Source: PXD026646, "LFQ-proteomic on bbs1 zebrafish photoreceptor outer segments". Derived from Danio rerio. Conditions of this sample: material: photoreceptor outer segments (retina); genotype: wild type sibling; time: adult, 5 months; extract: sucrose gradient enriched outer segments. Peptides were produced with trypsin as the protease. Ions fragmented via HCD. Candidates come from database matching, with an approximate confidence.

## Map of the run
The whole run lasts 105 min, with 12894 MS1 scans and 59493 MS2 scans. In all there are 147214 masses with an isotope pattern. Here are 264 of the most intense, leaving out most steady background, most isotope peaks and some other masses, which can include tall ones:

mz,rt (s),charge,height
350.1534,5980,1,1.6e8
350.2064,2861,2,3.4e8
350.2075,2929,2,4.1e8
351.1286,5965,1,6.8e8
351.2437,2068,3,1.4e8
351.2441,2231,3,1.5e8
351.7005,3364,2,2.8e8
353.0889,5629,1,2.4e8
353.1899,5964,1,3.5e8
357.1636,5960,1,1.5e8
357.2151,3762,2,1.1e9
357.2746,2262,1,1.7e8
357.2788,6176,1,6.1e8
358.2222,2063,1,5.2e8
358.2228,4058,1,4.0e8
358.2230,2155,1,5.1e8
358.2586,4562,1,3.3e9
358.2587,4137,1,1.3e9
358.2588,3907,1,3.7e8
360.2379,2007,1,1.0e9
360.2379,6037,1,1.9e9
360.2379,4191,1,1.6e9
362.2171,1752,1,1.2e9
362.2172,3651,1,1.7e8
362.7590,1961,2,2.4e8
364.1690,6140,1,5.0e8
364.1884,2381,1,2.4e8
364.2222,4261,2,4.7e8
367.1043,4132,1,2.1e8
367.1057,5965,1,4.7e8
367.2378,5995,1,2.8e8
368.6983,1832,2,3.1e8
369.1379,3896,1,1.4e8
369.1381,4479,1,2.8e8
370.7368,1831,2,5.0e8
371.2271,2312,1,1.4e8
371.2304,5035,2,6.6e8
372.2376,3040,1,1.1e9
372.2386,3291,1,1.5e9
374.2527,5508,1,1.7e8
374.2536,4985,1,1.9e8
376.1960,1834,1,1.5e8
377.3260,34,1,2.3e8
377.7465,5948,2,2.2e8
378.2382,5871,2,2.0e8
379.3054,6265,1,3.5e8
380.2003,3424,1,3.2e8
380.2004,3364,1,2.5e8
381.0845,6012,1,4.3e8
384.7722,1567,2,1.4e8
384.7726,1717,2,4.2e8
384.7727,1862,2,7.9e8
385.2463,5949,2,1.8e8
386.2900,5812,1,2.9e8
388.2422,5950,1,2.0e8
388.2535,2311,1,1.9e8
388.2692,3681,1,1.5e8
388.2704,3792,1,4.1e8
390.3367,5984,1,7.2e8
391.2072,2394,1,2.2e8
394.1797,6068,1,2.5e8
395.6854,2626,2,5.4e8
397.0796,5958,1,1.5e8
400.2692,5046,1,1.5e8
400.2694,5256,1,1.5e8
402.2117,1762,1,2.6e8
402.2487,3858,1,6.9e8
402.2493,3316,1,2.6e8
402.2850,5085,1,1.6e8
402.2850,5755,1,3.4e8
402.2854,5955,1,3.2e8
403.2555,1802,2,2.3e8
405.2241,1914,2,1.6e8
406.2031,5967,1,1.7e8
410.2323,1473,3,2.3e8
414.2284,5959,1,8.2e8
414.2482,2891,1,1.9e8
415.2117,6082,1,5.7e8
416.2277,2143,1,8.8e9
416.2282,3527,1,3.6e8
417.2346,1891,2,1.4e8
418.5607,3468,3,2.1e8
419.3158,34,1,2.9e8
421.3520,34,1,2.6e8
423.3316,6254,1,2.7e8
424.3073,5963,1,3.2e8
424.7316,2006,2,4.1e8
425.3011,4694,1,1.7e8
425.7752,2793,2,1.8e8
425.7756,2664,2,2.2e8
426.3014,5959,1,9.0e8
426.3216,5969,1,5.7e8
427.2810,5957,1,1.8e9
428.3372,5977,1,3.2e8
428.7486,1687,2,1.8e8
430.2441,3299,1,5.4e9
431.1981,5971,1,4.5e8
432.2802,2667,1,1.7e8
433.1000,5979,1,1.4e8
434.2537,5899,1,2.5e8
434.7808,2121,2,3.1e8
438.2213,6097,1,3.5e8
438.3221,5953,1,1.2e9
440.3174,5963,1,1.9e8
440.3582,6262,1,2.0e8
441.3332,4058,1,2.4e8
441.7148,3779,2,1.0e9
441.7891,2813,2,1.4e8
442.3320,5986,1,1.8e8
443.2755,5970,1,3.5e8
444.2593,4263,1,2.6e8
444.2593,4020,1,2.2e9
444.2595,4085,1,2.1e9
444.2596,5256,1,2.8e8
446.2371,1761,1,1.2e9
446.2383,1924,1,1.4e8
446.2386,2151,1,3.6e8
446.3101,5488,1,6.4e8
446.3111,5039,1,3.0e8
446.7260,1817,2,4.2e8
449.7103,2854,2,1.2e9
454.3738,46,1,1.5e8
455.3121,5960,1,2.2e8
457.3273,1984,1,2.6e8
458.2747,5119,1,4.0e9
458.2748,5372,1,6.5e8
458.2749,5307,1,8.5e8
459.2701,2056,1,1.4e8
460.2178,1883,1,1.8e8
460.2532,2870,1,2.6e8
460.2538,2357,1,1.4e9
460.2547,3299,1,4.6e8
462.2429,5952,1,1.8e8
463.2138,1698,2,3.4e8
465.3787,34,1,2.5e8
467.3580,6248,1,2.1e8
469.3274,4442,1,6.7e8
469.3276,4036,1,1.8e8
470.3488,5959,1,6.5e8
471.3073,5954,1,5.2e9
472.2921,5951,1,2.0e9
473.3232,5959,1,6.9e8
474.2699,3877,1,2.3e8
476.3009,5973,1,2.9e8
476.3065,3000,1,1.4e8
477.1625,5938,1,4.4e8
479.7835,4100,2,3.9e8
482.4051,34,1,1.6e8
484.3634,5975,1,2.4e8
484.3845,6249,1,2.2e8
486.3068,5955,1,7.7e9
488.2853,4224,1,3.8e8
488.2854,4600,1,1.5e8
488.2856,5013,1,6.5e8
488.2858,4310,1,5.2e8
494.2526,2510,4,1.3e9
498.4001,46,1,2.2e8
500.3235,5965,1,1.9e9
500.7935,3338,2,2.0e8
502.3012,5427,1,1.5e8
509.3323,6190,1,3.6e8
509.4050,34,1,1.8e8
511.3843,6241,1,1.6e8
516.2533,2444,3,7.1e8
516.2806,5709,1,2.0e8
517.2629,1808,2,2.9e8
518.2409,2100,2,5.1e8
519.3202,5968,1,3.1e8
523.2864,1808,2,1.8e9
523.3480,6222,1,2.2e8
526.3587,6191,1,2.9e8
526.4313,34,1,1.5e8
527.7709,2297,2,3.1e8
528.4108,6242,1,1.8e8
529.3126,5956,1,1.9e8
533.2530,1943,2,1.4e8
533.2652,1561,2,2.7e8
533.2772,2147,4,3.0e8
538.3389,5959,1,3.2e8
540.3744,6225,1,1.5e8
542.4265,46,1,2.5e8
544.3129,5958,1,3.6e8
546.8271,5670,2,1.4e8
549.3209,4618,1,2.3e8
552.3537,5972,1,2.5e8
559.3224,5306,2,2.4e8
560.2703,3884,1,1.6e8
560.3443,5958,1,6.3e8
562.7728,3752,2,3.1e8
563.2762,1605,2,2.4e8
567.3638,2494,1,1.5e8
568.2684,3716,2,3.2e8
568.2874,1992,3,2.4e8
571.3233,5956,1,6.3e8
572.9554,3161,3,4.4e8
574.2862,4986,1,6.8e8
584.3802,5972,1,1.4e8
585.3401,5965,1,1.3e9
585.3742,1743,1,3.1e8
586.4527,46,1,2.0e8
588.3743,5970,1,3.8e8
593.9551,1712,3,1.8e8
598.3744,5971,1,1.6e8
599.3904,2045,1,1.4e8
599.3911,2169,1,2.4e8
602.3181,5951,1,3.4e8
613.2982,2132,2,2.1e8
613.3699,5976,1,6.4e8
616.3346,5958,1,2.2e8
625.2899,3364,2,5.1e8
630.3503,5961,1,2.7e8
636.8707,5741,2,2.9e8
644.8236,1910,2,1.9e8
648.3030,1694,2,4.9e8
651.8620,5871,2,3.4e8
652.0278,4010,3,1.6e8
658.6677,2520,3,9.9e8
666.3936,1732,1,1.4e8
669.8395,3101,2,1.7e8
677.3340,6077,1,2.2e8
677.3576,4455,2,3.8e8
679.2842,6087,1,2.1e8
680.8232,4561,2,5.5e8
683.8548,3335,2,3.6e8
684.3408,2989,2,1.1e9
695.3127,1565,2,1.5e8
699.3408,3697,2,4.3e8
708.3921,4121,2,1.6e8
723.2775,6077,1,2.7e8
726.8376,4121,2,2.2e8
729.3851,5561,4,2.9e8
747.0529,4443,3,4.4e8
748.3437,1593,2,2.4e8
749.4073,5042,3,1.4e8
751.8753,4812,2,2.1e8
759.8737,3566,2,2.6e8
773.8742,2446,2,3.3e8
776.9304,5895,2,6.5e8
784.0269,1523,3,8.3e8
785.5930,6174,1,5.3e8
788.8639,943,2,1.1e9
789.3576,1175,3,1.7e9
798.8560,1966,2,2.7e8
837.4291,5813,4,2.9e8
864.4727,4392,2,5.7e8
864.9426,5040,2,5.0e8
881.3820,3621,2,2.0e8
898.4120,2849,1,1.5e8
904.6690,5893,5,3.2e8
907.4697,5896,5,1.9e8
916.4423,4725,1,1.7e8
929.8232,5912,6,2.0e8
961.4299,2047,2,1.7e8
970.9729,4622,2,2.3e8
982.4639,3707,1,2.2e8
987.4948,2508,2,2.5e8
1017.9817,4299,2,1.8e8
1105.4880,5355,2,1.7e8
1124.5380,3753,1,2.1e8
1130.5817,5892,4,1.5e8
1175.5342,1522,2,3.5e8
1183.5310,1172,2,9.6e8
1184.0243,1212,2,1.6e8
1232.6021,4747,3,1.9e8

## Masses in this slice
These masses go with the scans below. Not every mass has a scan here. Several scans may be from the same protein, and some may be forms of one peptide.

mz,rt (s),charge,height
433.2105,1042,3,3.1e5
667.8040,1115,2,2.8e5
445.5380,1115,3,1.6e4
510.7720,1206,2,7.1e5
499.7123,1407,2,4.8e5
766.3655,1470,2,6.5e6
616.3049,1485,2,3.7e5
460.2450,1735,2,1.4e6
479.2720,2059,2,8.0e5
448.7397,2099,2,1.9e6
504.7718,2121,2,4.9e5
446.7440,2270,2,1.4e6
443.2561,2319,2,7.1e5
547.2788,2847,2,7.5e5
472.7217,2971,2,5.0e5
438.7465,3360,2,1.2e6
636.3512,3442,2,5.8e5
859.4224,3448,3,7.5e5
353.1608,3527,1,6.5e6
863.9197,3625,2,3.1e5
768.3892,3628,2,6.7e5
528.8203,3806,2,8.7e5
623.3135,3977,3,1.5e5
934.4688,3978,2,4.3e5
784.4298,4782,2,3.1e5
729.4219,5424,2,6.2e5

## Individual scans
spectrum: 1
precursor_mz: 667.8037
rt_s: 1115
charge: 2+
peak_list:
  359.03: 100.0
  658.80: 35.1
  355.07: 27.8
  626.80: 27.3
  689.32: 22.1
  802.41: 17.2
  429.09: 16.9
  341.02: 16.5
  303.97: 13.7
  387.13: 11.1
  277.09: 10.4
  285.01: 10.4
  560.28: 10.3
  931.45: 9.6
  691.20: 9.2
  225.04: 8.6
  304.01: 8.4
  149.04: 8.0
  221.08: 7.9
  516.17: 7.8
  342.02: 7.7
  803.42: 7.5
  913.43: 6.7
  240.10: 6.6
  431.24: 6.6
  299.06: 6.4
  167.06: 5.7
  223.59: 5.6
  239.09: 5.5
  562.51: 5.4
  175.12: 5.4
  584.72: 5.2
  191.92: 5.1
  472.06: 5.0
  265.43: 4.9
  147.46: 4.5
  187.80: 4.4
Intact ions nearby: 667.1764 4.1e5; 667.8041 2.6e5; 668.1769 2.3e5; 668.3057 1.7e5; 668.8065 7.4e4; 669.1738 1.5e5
Peak assignments: 175.12 y1 | 431.24 y3 | 560.28 y4 | 689.32 y5 | 802.41 y6 | 931.45 y7 | 913.43 y7-H2O | 240.10 b2-NH3 | 387.13 b3-NH3 | 516.17 b4-NH3 | 658.80 prec-H2O++
First choice: QQM(ox)ELEEQQR (0.99)

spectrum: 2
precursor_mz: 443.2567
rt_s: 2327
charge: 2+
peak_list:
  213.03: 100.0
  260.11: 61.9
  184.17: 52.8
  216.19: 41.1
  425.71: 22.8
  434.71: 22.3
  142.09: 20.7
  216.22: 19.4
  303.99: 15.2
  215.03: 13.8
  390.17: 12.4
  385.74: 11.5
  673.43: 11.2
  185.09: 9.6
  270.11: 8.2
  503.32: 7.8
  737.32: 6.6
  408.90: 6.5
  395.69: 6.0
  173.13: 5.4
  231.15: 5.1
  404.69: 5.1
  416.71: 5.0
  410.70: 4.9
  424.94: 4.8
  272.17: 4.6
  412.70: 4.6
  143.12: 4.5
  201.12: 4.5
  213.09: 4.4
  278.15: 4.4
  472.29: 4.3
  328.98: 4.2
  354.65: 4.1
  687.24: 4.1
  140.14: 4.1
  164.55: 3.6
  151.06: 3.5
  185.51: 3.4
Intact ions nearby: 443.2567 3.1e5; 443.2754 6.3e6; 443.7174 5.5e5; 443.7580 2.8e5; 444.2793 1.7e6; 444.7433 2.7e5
Peak assignments: 503.32 y5 | 673.43 y7 | 385.74 y8++ | 213.09 b2 | 270.11 b3 | 201.12 y2-NH3 | 185.09 a2
First choice: DPGLATIAK (0.90)

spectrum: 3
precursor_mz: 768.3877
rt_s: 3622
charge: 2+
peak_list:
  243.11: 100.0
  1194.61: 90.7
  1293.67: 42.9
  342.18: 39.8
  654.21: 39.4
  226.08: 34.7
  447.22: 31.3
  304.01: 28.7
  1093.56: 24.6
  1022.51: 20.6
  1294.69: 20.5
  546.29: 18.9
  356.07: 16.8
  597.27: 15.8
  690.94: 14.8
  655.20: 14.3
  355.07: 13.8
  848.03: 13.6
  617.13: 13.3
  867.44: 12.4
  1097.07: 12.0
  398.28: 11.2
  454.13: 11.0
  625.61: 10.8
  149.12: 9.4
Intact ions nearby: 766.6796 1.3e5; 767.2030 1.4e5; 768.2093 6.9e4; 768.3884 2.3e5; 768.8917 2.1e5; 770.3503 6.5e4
Peak assignments: 447.22 y4 | 546.29 y5 | 1022.51 y9 | 1093.56 y10 | 1194.61 y11 | 1293.67 y12 | 243.11 b2 | 342.18 b3 | 226.08 b2-NH3
First choice: NQVTADTFLVEGNK (0.90)

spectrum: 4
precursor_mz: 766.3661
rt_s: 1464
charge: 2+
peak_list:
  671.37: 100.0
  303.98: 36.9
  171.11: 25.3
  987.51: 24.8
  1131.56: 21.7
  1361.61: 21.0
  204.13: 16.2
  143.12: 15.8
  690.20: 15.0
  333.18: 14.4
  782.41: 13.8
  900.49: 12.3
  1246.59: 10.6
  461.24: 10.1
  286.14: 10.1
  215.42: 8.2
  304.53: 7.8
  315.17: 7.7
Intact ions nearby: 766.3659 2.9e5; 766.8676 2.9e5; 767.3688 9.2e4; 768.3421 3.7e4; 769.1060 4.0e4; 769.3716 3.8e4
Peak assignments: 204.13 y2 | 333.18 y3 | 461.24 y4 | 671.37 y6 | 900.49 y8 | 987.51 y9 | 1131.56 y11 | 1246.59 y12 | 1361.61 y13 | 171.11 b2 | 286.14 b3 | 315.17 y3-H2O | 782.41 y7-NH3 | 143.12 a2
First choice: VADDGSSTQPLQEGK (0.99)

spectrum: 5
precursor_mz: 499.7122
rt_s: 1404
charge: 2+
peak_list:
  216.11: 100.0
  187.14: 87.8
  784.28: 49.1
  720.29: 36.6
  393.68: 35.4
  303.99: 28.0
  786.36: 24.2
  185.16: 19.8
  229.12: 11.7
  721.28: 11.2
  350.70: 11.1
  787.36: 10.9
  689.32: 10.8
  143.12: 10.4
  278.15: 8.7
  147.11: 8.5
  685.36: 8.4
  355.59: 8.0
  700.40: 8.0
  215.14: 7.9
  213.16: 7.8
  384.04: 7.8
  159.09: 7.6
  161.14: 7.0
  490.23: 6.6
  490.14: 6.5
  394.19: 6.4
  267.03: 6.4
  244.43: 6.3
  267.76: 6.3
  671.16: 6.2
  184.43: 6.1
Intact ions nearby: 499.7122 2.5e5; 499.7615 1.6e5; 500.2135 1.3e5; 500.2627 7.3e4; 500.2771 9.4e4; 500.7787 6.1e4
Peak assignments: 147.11 y1 | 278.15 y2 | 784.28 y6 | 215.14 b2 | 490.23 y4-CH4SO | 720.29 y6-CH4SO | 187.14 a2
First choice: TLDDM(ox)EMK (0.85)

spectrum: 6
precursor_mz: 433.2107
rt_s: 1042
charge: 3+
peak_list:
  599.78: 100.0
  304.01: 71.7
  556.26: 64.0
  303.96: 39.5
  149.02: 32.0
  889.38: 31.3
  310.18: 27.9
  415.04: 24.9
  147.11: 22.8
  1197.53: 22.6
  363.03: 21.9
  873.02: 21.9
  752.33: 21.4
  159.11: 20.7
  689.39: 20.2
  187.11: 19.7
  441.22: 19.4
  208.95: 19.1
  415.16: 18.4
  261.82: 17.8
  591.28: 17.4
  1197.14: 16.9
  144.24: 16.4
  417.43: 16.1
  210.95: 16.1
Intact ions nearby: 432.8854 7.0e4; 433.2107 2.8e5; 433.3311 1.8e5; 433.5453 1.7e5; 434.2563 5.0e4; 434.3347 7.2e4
Peak assignments: 147.11 y1 | 310.18 y2 | 441.22 y6++ | 556.26 y8++ | 599.78 y9++ | 187.11 b2 | 159.11 a2
First choice: VSTEYRDHYK (0.95)

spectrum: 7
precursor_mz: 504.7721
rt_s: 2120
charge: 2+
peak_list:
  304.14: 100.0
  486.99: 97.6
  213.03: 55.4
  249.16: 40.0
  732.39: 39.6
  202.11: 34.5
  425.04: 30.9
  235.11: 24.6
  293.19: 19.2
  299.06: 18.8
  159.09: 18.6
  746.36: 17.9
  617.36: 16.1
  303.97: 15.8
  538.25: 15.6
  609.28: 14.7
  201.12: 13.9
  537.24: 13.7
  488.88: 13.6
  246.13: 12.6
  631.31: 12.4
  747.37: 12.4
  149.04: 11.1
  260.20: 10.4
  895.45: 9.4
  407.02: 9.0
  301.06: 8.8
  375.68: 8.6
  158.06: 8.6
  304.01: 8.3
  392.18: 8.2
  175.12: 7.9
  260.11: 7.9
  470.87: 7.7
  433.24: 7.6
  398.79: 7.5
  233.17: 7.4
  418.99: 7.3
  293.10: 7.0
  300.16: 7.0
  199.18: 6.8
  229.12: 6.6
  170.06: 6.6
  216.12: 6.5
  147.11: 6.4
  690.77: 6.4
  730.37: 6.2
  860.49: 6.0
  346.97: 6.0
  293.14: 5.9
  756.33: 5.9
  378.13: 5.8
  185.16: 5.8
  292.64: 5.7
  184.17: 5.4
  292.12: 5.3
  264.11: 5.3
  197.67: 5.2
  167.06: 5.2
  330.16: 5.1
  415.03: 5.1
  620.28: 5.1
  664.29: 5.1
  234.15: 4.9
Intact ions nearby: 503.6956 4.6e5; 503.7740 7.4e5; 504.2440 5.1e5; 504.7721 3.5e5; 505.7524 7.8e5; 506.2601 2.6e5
Peak assignments: 147.11 y1 | 234.15 y2 | 433.24 y4 | 617.36 y6 | 732.39 y7 | 895.45 y8 | 392.18 b3 | 249.16 a2
First choice: LYDLAAQSK (0.90)

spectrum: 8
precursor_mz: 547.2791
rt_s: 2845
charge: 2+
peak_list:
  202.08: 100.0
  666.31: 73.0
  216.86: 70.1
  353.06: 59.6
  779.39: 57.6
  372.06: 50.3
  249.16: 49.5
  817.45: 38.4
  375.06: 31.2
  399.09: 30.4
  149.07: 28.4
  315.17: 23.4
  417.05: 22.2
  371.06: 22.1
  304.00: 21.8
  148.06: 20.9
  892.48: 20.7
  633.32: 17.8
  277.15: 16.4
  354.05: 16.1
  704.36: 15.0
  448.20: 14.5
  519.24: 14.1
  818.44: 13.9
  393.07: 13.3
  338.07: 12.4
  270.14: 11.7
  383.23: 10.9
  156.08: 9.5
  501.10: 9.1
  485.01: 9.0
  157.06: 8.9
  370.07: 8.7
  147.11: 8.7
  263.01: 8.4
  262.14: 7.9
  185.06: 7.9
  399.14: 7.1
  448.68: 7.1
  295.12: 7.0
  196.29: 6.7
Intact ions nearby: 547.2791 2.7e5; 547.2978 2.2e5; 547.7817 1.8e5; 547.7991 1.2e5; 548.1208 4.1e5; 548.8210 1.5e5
Peak assignments: 147.11 y1 | 262.14 y2 | 448.20 y4 | 519.24 y5 | 666.31 y6 | 779.39 y7 | 892.48 y8 | 202.08 b2 | 315.17 b3 | 185.06 b2-NH3
First choice: SNIIFAGEDK (0.99)

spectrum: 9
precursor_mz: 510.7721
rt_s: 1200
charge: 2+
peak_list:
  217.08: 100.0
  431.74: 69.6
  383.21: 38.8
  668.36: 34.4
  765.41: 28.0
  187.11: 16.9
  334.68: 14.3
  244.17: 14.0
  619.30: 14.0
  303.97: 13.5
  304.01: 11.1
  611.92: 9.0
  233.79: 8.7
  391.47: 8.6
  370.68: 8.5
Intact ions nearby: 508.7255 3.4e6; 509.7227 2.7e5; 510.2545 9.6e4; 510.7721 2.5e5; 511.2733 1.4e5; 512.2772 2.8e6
Peak assignments: 244.17 y2 | 668.36 y6 | 334.68 y6++ | 765.41 y7 | 383.21 y7++ | 431.74 y8++
First choice: SAPPPPTEPK (0.90)

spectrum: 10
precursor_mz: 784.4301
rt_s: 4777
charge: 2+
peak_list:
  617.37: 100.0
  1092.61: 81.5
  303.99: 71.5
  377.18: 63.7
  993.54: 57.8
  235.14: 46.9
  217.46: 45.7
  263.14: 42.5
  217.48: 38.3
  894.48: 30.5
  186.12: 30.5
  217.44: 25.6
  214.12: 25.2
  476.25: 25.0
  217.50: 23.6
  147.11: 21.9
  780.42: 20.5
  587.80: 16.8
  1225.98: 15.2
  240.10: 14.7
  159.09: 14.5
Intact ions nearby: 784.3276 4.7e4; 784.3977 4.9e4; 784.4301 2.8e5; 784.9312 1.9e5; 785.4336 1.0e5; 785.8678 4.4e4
Peak assignments: 147.11 y1 | 617.37 y5 | 780.42 y6 | 894.48 y7 | 993.54 y8 | 1092.61 y9 | 263.14 b2 | 377.18 b3 | 476.25 b4 | 235.14 a2 | 186.12 int(VN-CO) | 214.12 int(VN)
First choice: YVNVVVNYPPYIK (0.99)

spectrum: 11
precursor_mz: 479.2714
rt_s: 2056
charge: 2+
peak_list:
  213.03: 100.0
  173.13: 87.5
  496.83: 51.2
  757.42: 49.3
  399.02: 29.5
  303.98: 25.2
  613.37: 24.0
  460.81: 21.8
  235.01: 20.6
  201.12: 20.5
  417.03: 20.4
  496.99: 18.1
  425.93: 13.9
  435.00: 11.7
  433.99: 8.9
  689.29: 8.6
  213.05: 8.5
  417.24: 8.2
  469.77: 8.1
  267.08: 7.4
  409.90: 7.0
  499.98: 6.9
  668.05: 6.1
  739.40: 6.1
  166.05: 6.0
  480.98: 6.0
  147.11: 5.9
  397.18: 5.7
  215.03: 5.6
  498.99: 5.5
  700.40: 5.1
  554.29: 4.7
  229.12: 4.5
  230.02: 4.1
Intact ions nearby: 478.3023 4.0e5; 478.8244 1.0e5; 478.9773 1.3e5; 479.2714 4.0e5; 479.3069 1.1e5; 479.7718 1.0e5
Peak assignments: 147.11 y1 | 417.24 y4 | 613.37 y6 | 700.40 y7 | 757.42 y8 | 201.12 b2 | 739.40 y8-H2O | 173.13 a2
First choice: SLGSPVNVGK (0.99)

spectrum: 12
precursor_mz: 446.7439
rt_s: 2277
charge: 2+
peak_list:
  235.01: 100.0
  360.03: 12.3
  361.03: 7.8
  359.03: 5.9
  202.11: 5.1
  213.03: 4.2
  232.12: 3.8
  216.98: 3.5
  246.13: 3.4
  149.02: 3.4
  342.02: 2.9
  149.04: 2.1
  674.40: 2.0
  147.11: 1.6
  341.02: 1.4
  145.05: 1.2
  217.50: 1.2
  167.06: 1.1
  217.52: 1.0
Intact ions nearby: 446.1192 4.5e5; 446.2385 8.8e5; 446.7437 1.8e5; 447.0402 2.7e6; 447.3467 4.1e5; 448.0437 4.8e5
Peak assignments: 147.11 y1 | 674.40 y6
First choice: AM(ox)VDSLIK (0.90)

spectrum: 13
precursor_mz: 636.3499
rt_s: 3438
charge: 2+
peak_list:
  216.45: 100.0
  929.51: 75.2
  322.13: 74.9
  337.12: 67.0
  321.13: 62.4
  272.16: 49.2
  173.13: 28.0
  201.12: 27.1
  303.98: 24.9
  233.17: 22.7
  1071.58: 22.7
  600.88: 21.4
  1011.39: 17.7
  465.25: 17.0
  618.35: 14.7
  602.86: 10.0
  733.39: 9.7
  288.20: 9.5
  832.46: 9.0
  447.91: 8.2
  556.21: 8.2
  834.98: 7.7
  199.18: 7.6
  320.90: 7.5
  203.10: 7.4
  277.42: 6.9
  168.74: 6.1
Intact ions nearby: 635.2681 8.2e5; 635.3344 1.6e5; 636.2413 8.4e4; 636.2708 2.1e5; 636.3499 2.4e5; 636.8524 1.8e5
Peak assignments: 618.35 y6 | 733.39 y7 | 832.46 y8 | 929.51 y9 | 465.25 y9++ | 1071.58 y11 | 201.12 b2 | 272.16 b3 | 173.13 a2
First choice: SLAAPVDSGVLSR (0.99)

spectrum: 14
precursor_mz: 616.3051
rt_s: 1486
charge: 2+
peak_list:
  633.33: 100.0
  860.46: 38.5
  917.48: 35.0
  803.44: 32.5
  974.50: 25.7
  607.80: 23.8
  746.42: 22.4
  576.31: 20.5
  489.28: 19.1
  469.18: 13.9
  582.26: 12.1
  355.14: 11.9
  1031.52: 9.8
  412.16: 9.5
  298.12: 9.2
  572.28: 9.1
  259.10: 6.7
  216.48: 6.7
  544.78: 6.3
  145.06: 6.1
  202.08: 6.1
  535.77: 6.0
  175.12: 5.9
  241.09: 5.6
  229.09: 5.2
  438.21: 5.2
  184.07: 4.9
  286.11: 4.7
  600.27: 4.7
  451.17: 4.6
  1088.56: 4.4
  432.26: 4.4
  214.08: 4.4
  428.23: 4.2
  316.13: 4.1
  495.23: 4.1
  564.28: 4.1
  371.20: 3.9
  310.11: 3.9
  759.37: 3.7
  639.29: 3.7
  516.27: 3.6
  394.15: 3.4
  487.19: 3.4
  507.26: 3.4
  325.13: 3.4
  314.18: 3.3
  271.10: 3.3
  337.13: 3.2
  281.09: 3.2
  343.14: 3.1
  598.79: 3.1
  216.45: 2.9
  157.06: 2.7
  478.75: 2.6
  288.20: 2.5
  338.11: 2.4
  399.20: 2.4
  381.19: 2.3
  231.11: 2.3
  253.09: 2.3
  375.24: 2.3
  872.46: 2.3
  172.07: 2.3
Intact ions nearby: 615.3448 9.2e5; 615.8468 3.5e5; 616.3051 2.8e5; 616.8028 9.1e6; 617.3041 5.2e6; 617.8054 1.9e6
Peak assignments: 175.12 y1 | 288.20 y2 | 759.37 y6 | 872.46 y7 | 145.06 b2 | 428.23 y7-NH3++ | 535.77 y9-NH3++ | 564.28 y10-NH3++ | 214.08 b3-H2O | 607.80 prec-NH3++
First choice: SGSQLNENNIR (0.55)

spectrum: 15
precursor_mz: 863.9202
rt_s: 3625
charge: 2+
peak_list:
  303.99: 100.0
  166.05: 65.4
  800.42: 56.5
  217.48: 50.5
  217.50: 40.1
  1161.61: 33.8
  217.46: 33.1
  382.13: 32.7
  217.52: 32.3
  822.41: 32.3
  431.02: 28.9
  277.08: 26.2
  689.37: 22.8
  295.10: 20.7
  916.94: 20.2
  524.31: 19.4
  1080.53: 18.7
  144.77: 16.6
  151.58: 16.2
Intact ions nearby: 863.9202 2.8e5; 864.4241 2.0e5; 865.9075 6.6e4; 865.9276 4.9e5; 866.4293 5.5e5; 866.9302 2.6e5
Peak assignments: 166.05 y1 | 295.10 y2 | 382.13 y3 | 822.41 b8 | 277.08 y2-H2O | 524.31 int(PIEAL)
First choice: TSSIHPAQPIEALSEM(ox) (0.90)

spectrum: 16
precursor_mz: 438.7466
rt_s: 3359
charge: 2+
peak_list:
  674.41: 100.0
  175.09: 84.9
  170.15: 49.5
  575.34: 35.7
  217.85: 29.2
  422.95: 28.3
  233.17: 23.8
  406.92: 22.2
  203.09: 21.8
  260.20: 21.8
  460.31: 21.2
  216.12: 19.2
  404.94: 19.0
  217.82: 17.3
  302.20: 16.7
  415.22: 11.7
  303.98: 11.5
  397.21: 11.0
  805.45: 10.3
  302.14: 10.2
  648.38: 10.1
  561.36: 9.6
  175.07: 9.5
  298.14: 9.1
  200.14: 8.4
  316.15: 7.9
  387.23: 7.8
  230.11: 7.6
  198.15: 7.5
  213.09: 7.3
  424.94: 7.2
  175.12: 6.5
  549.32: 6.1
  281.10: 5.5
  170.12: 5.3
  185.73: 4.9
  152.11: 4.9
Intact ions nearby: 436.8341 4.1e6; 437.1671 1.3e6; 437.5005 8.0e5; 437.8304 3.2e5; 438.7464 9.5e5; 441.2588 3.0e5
Peak assignments: 260.20 y2 | 460.31 y4 | 575.34 y5 | 674.41 y6 | 805.45 y7 | 203.09 b2 | 175.09 a2 | 298.14 int(DSL-H2O) | 302.14 int(VDS) | 316.15 int(DSL) | 415.22 int(VDSL)
First choice: AMVDSLIK (0.99)

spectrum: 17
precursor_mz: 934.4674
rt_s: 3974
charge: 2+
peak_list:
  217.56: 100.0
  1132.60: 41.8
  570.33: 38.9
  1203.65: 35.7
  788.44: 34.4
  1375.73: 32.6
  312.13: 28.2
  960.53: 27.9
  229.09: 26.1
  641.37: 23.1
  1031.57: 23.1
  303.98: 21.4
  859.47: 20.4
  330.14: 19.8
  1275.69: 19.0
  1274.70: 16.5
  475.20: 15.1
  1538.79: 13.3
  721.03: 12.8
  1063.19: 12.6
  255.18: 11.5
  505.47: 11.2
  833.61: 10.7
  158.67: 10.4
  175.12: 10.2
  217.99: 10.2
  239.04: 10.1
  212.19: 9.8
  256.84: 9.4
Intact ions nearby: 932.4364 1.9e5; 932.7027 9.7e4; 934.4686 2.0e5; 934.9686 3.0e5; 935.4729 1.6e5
Peak assignments: 175.12 y1 | 570.33 y5 | 641.37 y6 | 788.44 y7 | 859.47 y8 | 960.53 y9 | 1031.57 y10 | 1132.60 y11 | 1203.65 y12 | 1274.70 y13 | 1375.73 y14 | 1538.79 y15 | 229.09 b2 | 330.14 b3 | 312.13 b3-H2O | 475.20 b4-H2O
First choice: NNTYTAATATAFAPNIAR (0.99)

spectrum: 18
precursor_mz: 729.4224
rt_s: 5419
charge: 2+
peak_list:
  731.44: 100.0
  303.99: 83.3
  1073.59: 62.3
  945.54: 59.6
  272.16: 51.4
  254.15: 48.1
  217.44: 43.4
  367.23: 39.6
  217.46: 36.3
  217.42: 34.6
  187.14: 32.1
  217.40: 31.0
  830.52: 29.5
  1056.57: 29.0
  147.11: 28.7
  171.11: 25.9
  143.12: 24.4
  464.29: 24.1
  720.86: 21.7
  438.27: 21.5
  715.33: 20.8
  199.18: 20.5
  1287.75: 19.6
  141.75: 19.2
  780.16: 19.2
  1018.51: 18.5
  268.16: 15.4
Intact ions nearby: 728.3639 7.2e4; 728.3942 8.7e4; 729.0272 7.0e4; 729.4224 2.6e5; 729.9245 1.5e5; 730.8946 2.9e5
Peak assignments: 147.11 y1 | 464.29 y4 | 731.44 y7 | 830.52 y8 | 945.54 y9 | 1073.59 y10 | 1287.75 y12 | 171.11 b2 | 272.16 b3 | 1056.57 y10-NH3 | 254.15 b3-H2O | 367.23 b4-H2O | 143.12 a2 | 268.16 int(VPA) | 438.27 int(PAVAV)
First choice: AVTLQDVPAVAVFK (0.99)

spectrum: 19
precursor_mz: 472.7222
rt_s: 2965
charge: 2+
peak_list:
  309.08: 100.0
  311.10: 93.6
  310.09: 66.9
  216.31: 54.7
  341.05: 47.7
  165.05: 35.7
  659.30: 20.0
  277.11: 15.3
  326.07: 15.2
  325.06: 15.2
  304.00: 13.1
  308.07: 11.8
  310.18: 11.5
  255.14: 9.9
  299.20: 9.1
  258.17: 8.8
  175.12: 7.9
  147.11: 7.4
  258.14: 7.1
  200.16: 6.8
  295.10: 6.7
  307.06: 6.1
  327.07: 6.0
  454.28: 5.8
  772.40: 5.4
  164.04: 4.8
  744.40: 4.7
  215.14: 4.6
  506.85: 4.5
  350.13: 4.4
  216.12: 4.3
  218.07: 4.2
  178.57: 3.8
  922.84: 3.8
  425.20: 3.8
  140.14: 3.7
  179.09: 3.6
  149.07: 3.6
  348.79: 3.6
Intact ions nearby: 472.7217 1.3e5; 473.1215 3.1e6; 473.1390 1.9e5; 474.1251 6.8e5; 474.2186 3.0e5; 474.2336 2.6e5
Peak assignments: 147.11 y1 | 310.18 y2 | 425.20 y3 | 659.30 y5
First choice: GDLSFDYK (0.90)

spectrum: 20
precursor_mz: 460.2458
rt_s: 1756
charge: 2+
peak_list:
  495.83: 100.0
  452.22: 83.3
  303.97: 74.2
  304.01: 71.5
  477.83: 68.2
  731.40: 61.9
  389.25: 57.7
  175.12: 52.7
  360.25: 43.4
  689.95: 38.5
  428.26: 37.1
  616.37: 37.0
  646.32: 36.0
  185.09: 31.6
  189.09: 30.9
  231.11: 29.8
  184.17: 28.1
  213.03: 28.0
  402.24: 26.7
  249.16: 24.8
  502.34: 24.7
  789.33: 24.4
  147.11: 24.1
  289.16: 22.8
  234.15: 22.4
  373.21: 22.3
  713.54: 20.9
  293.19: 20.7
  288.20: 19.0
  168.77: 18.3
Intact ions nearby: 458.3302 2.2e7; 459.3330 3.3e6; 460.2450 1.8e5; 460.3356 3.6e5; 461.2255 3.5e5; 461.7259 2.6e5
Peak assignments: 175.12 y1 | 288.20 y2 | 389.25 y3 | 502.34 y4 | 616.37 y5 | 731.40 y6 | 189.09 b2
First choice: STDNITIR (0.99)

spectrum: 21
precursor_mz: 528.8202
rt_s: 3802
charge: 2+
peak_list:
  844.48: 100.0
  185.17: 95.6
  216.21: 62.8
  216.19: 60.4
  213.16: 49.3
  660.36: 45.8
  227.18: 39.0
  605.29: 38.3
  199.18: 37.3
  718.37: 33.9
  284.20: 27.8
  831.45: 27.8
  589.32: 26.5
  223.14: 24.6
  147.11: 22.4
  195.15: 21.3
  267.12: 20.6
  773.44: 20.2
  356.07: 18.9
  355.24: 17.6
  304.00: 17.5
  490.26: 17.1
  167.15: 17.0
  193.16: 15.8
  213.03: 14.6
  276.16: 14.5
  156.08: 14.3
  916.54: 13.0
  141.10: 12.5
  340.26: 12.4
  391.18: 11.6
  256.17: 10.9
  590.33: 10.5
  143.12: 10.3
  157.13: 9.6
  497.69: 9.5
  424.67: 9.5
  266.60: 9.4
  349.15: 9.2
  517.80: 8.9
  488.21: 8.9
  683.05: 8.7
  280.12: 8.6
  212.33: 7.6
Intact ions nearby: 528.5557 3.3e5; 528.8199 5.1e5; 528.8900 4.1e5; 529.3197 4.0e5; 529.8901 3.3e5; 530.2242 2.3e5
Peak assignments: 147.11 y1 | 276.16 y2 | 391.18 y3 | 490.26 y4 | 589.32 y5 | 660.36 y6 | 773.44 y7 | 844.48 y8 | 213.16 b2 | 284.20 b3 | 195.15 b2-H2O | 185.17 a2 | 256.17 int(ALA) | 355.24 int(VALA)
First choice: LVALAVVDEK (0.99)

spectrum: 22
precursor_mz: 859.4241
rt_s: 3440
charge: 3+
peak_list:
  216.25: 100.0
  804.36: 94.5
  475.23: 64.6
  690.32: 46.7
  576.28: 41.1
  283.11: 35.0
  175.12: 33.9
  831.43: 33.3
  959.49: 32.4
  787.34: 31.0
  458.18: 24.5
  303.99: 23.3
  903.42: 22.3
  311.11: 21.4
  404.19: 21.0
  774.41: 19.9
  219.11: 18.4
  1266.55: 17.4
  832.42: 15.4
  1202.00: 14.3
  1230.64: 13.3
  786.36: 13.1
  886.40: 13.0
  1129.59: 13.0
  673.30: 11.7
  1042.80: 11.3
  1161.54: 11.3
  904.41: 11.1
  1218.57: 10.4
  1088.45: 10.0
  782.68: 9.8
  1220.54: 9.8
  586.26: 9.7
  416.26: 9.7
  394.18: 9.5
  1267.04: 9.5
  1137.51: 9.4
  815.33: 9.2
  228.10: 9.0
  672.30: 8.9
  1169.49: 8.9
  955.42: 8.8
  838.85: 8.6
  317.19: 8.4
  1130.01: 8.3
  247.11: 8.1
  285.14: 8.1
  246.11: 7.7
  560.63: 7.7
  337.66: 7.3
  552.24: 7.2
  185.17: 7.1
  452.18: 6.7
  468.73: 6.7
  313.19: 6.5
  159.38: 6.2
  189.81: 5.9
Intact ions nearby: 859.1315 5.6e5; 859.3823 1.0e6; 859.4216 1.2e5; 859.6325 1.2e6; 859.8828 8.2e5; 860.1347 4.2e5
Peak assignments: 175.12 y1 | 317.19 y3 | 416.26 y4 | 774.41 y8 | 831.43 y9 | 959.49 y10 | 1129.59 y12 | 1230.64 y13 | 285.14 b2 | 1218.57 b11 | 955.42 b9-NH3
First choice: HFSLANNSTM(ox)VQTGIQGGATEVAAR (0.90)

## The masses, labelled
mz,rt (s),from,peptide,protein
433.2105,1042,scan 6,VSTEYRDHYK,tmx3a
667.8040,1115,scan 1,QQM(ox)ELEEQQR,map7d3
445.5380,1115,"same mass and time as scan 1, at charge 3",QQM(ox)ELEEQQR,map7d3
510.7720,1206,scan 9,SAPPPPTEPK,gabra1
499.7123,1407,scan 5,TLDDM(ox)EMK,rgs9bp
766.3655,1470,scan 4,VADDGSSTQPLQEGK,rgs9bp
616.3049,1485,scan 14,SGSQLNENNIR (uncertain),"rp1l1a, if the peptide is right"
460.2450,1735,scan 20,STDNITIR,lsamp
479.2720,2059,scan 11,SLGSPVNVGK,tmx3a
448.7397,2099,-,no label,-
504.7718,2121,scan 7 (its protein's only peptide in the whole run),LYDLAAQSK,abhd12 (rests on one peptide)
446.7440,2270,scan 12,AM(ox)VDSLIK,rgs9bp
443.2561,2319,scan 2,DPGLATIAK,gabra1
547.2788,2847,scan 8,SNIIFAGEDK,lsamp
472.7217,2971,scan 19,GDLSFDYK,tmx3a
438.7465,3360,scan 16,AMVDSLIK,rgs9bp
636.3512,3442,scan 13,SLAAPVDSGVLSR,map7d3
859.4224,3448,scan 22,HFSLANNSTM(ox)VQTGIQGGATEVAAR,rgs9bp
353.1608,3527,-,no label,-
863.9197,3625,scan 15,TSSIHPAQPIEALSEM(ox),map7d3
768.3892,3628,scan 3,NQVTADTFLVEGNK,tnr
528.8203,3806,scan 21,LVALAVVDEK,tmx3a
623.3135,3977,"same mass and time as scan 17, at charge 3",NNTYTAATATAFAPNIAR,gabra1
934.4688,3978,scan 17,NNTYTAATATAFAPNIAR,gabra1
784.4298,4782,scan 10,YVNVVVNYPPYIK,lsamp
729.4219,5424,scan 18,AVTLQDVPAVAVFK,tmx3a

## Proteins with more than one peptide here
- Scans 1, 13 and 15: 3 peptides of MAP7 domain-containing protein 3 (map7d3, A0A8M1QLL1). These scans cover residues 205-217, 508-517 and 727-742 of its 742 residues.
- Scans 2, 9 and 17: 3 peptides of Gamma-aminobutyric acid receptor subunit alpha-1 (gabra1, A0A8M3ALU6). These scans cover residues 376-412 of its 470 residues.
- Scans 4, 5, 12, 16 and 22: 4 peptides of Regulator of G-protein signaling 9-binding protein (rgs9bp, E7EYT5). These scans cover residues 8-30, 117-141 and 178-185 of its 254 residues.
- Scans 6, 11, 18, 19 and 21: 5 peptides of Protein disulfide-isomerase tmx3a (tmx3a, A0A8M1N5Y4). These scans cover residues 67-76, 102-109, 186-199, 243-252 and 268-277 of its 437 residues.
- Scans 8, 10 and 20: 3 peptides of Limbic system-associated membrane protein isoform X1 (lsamp, A0AC58HBI8). These scans cover residues 63-70, 94-103 and 235-247 of its 363 residues.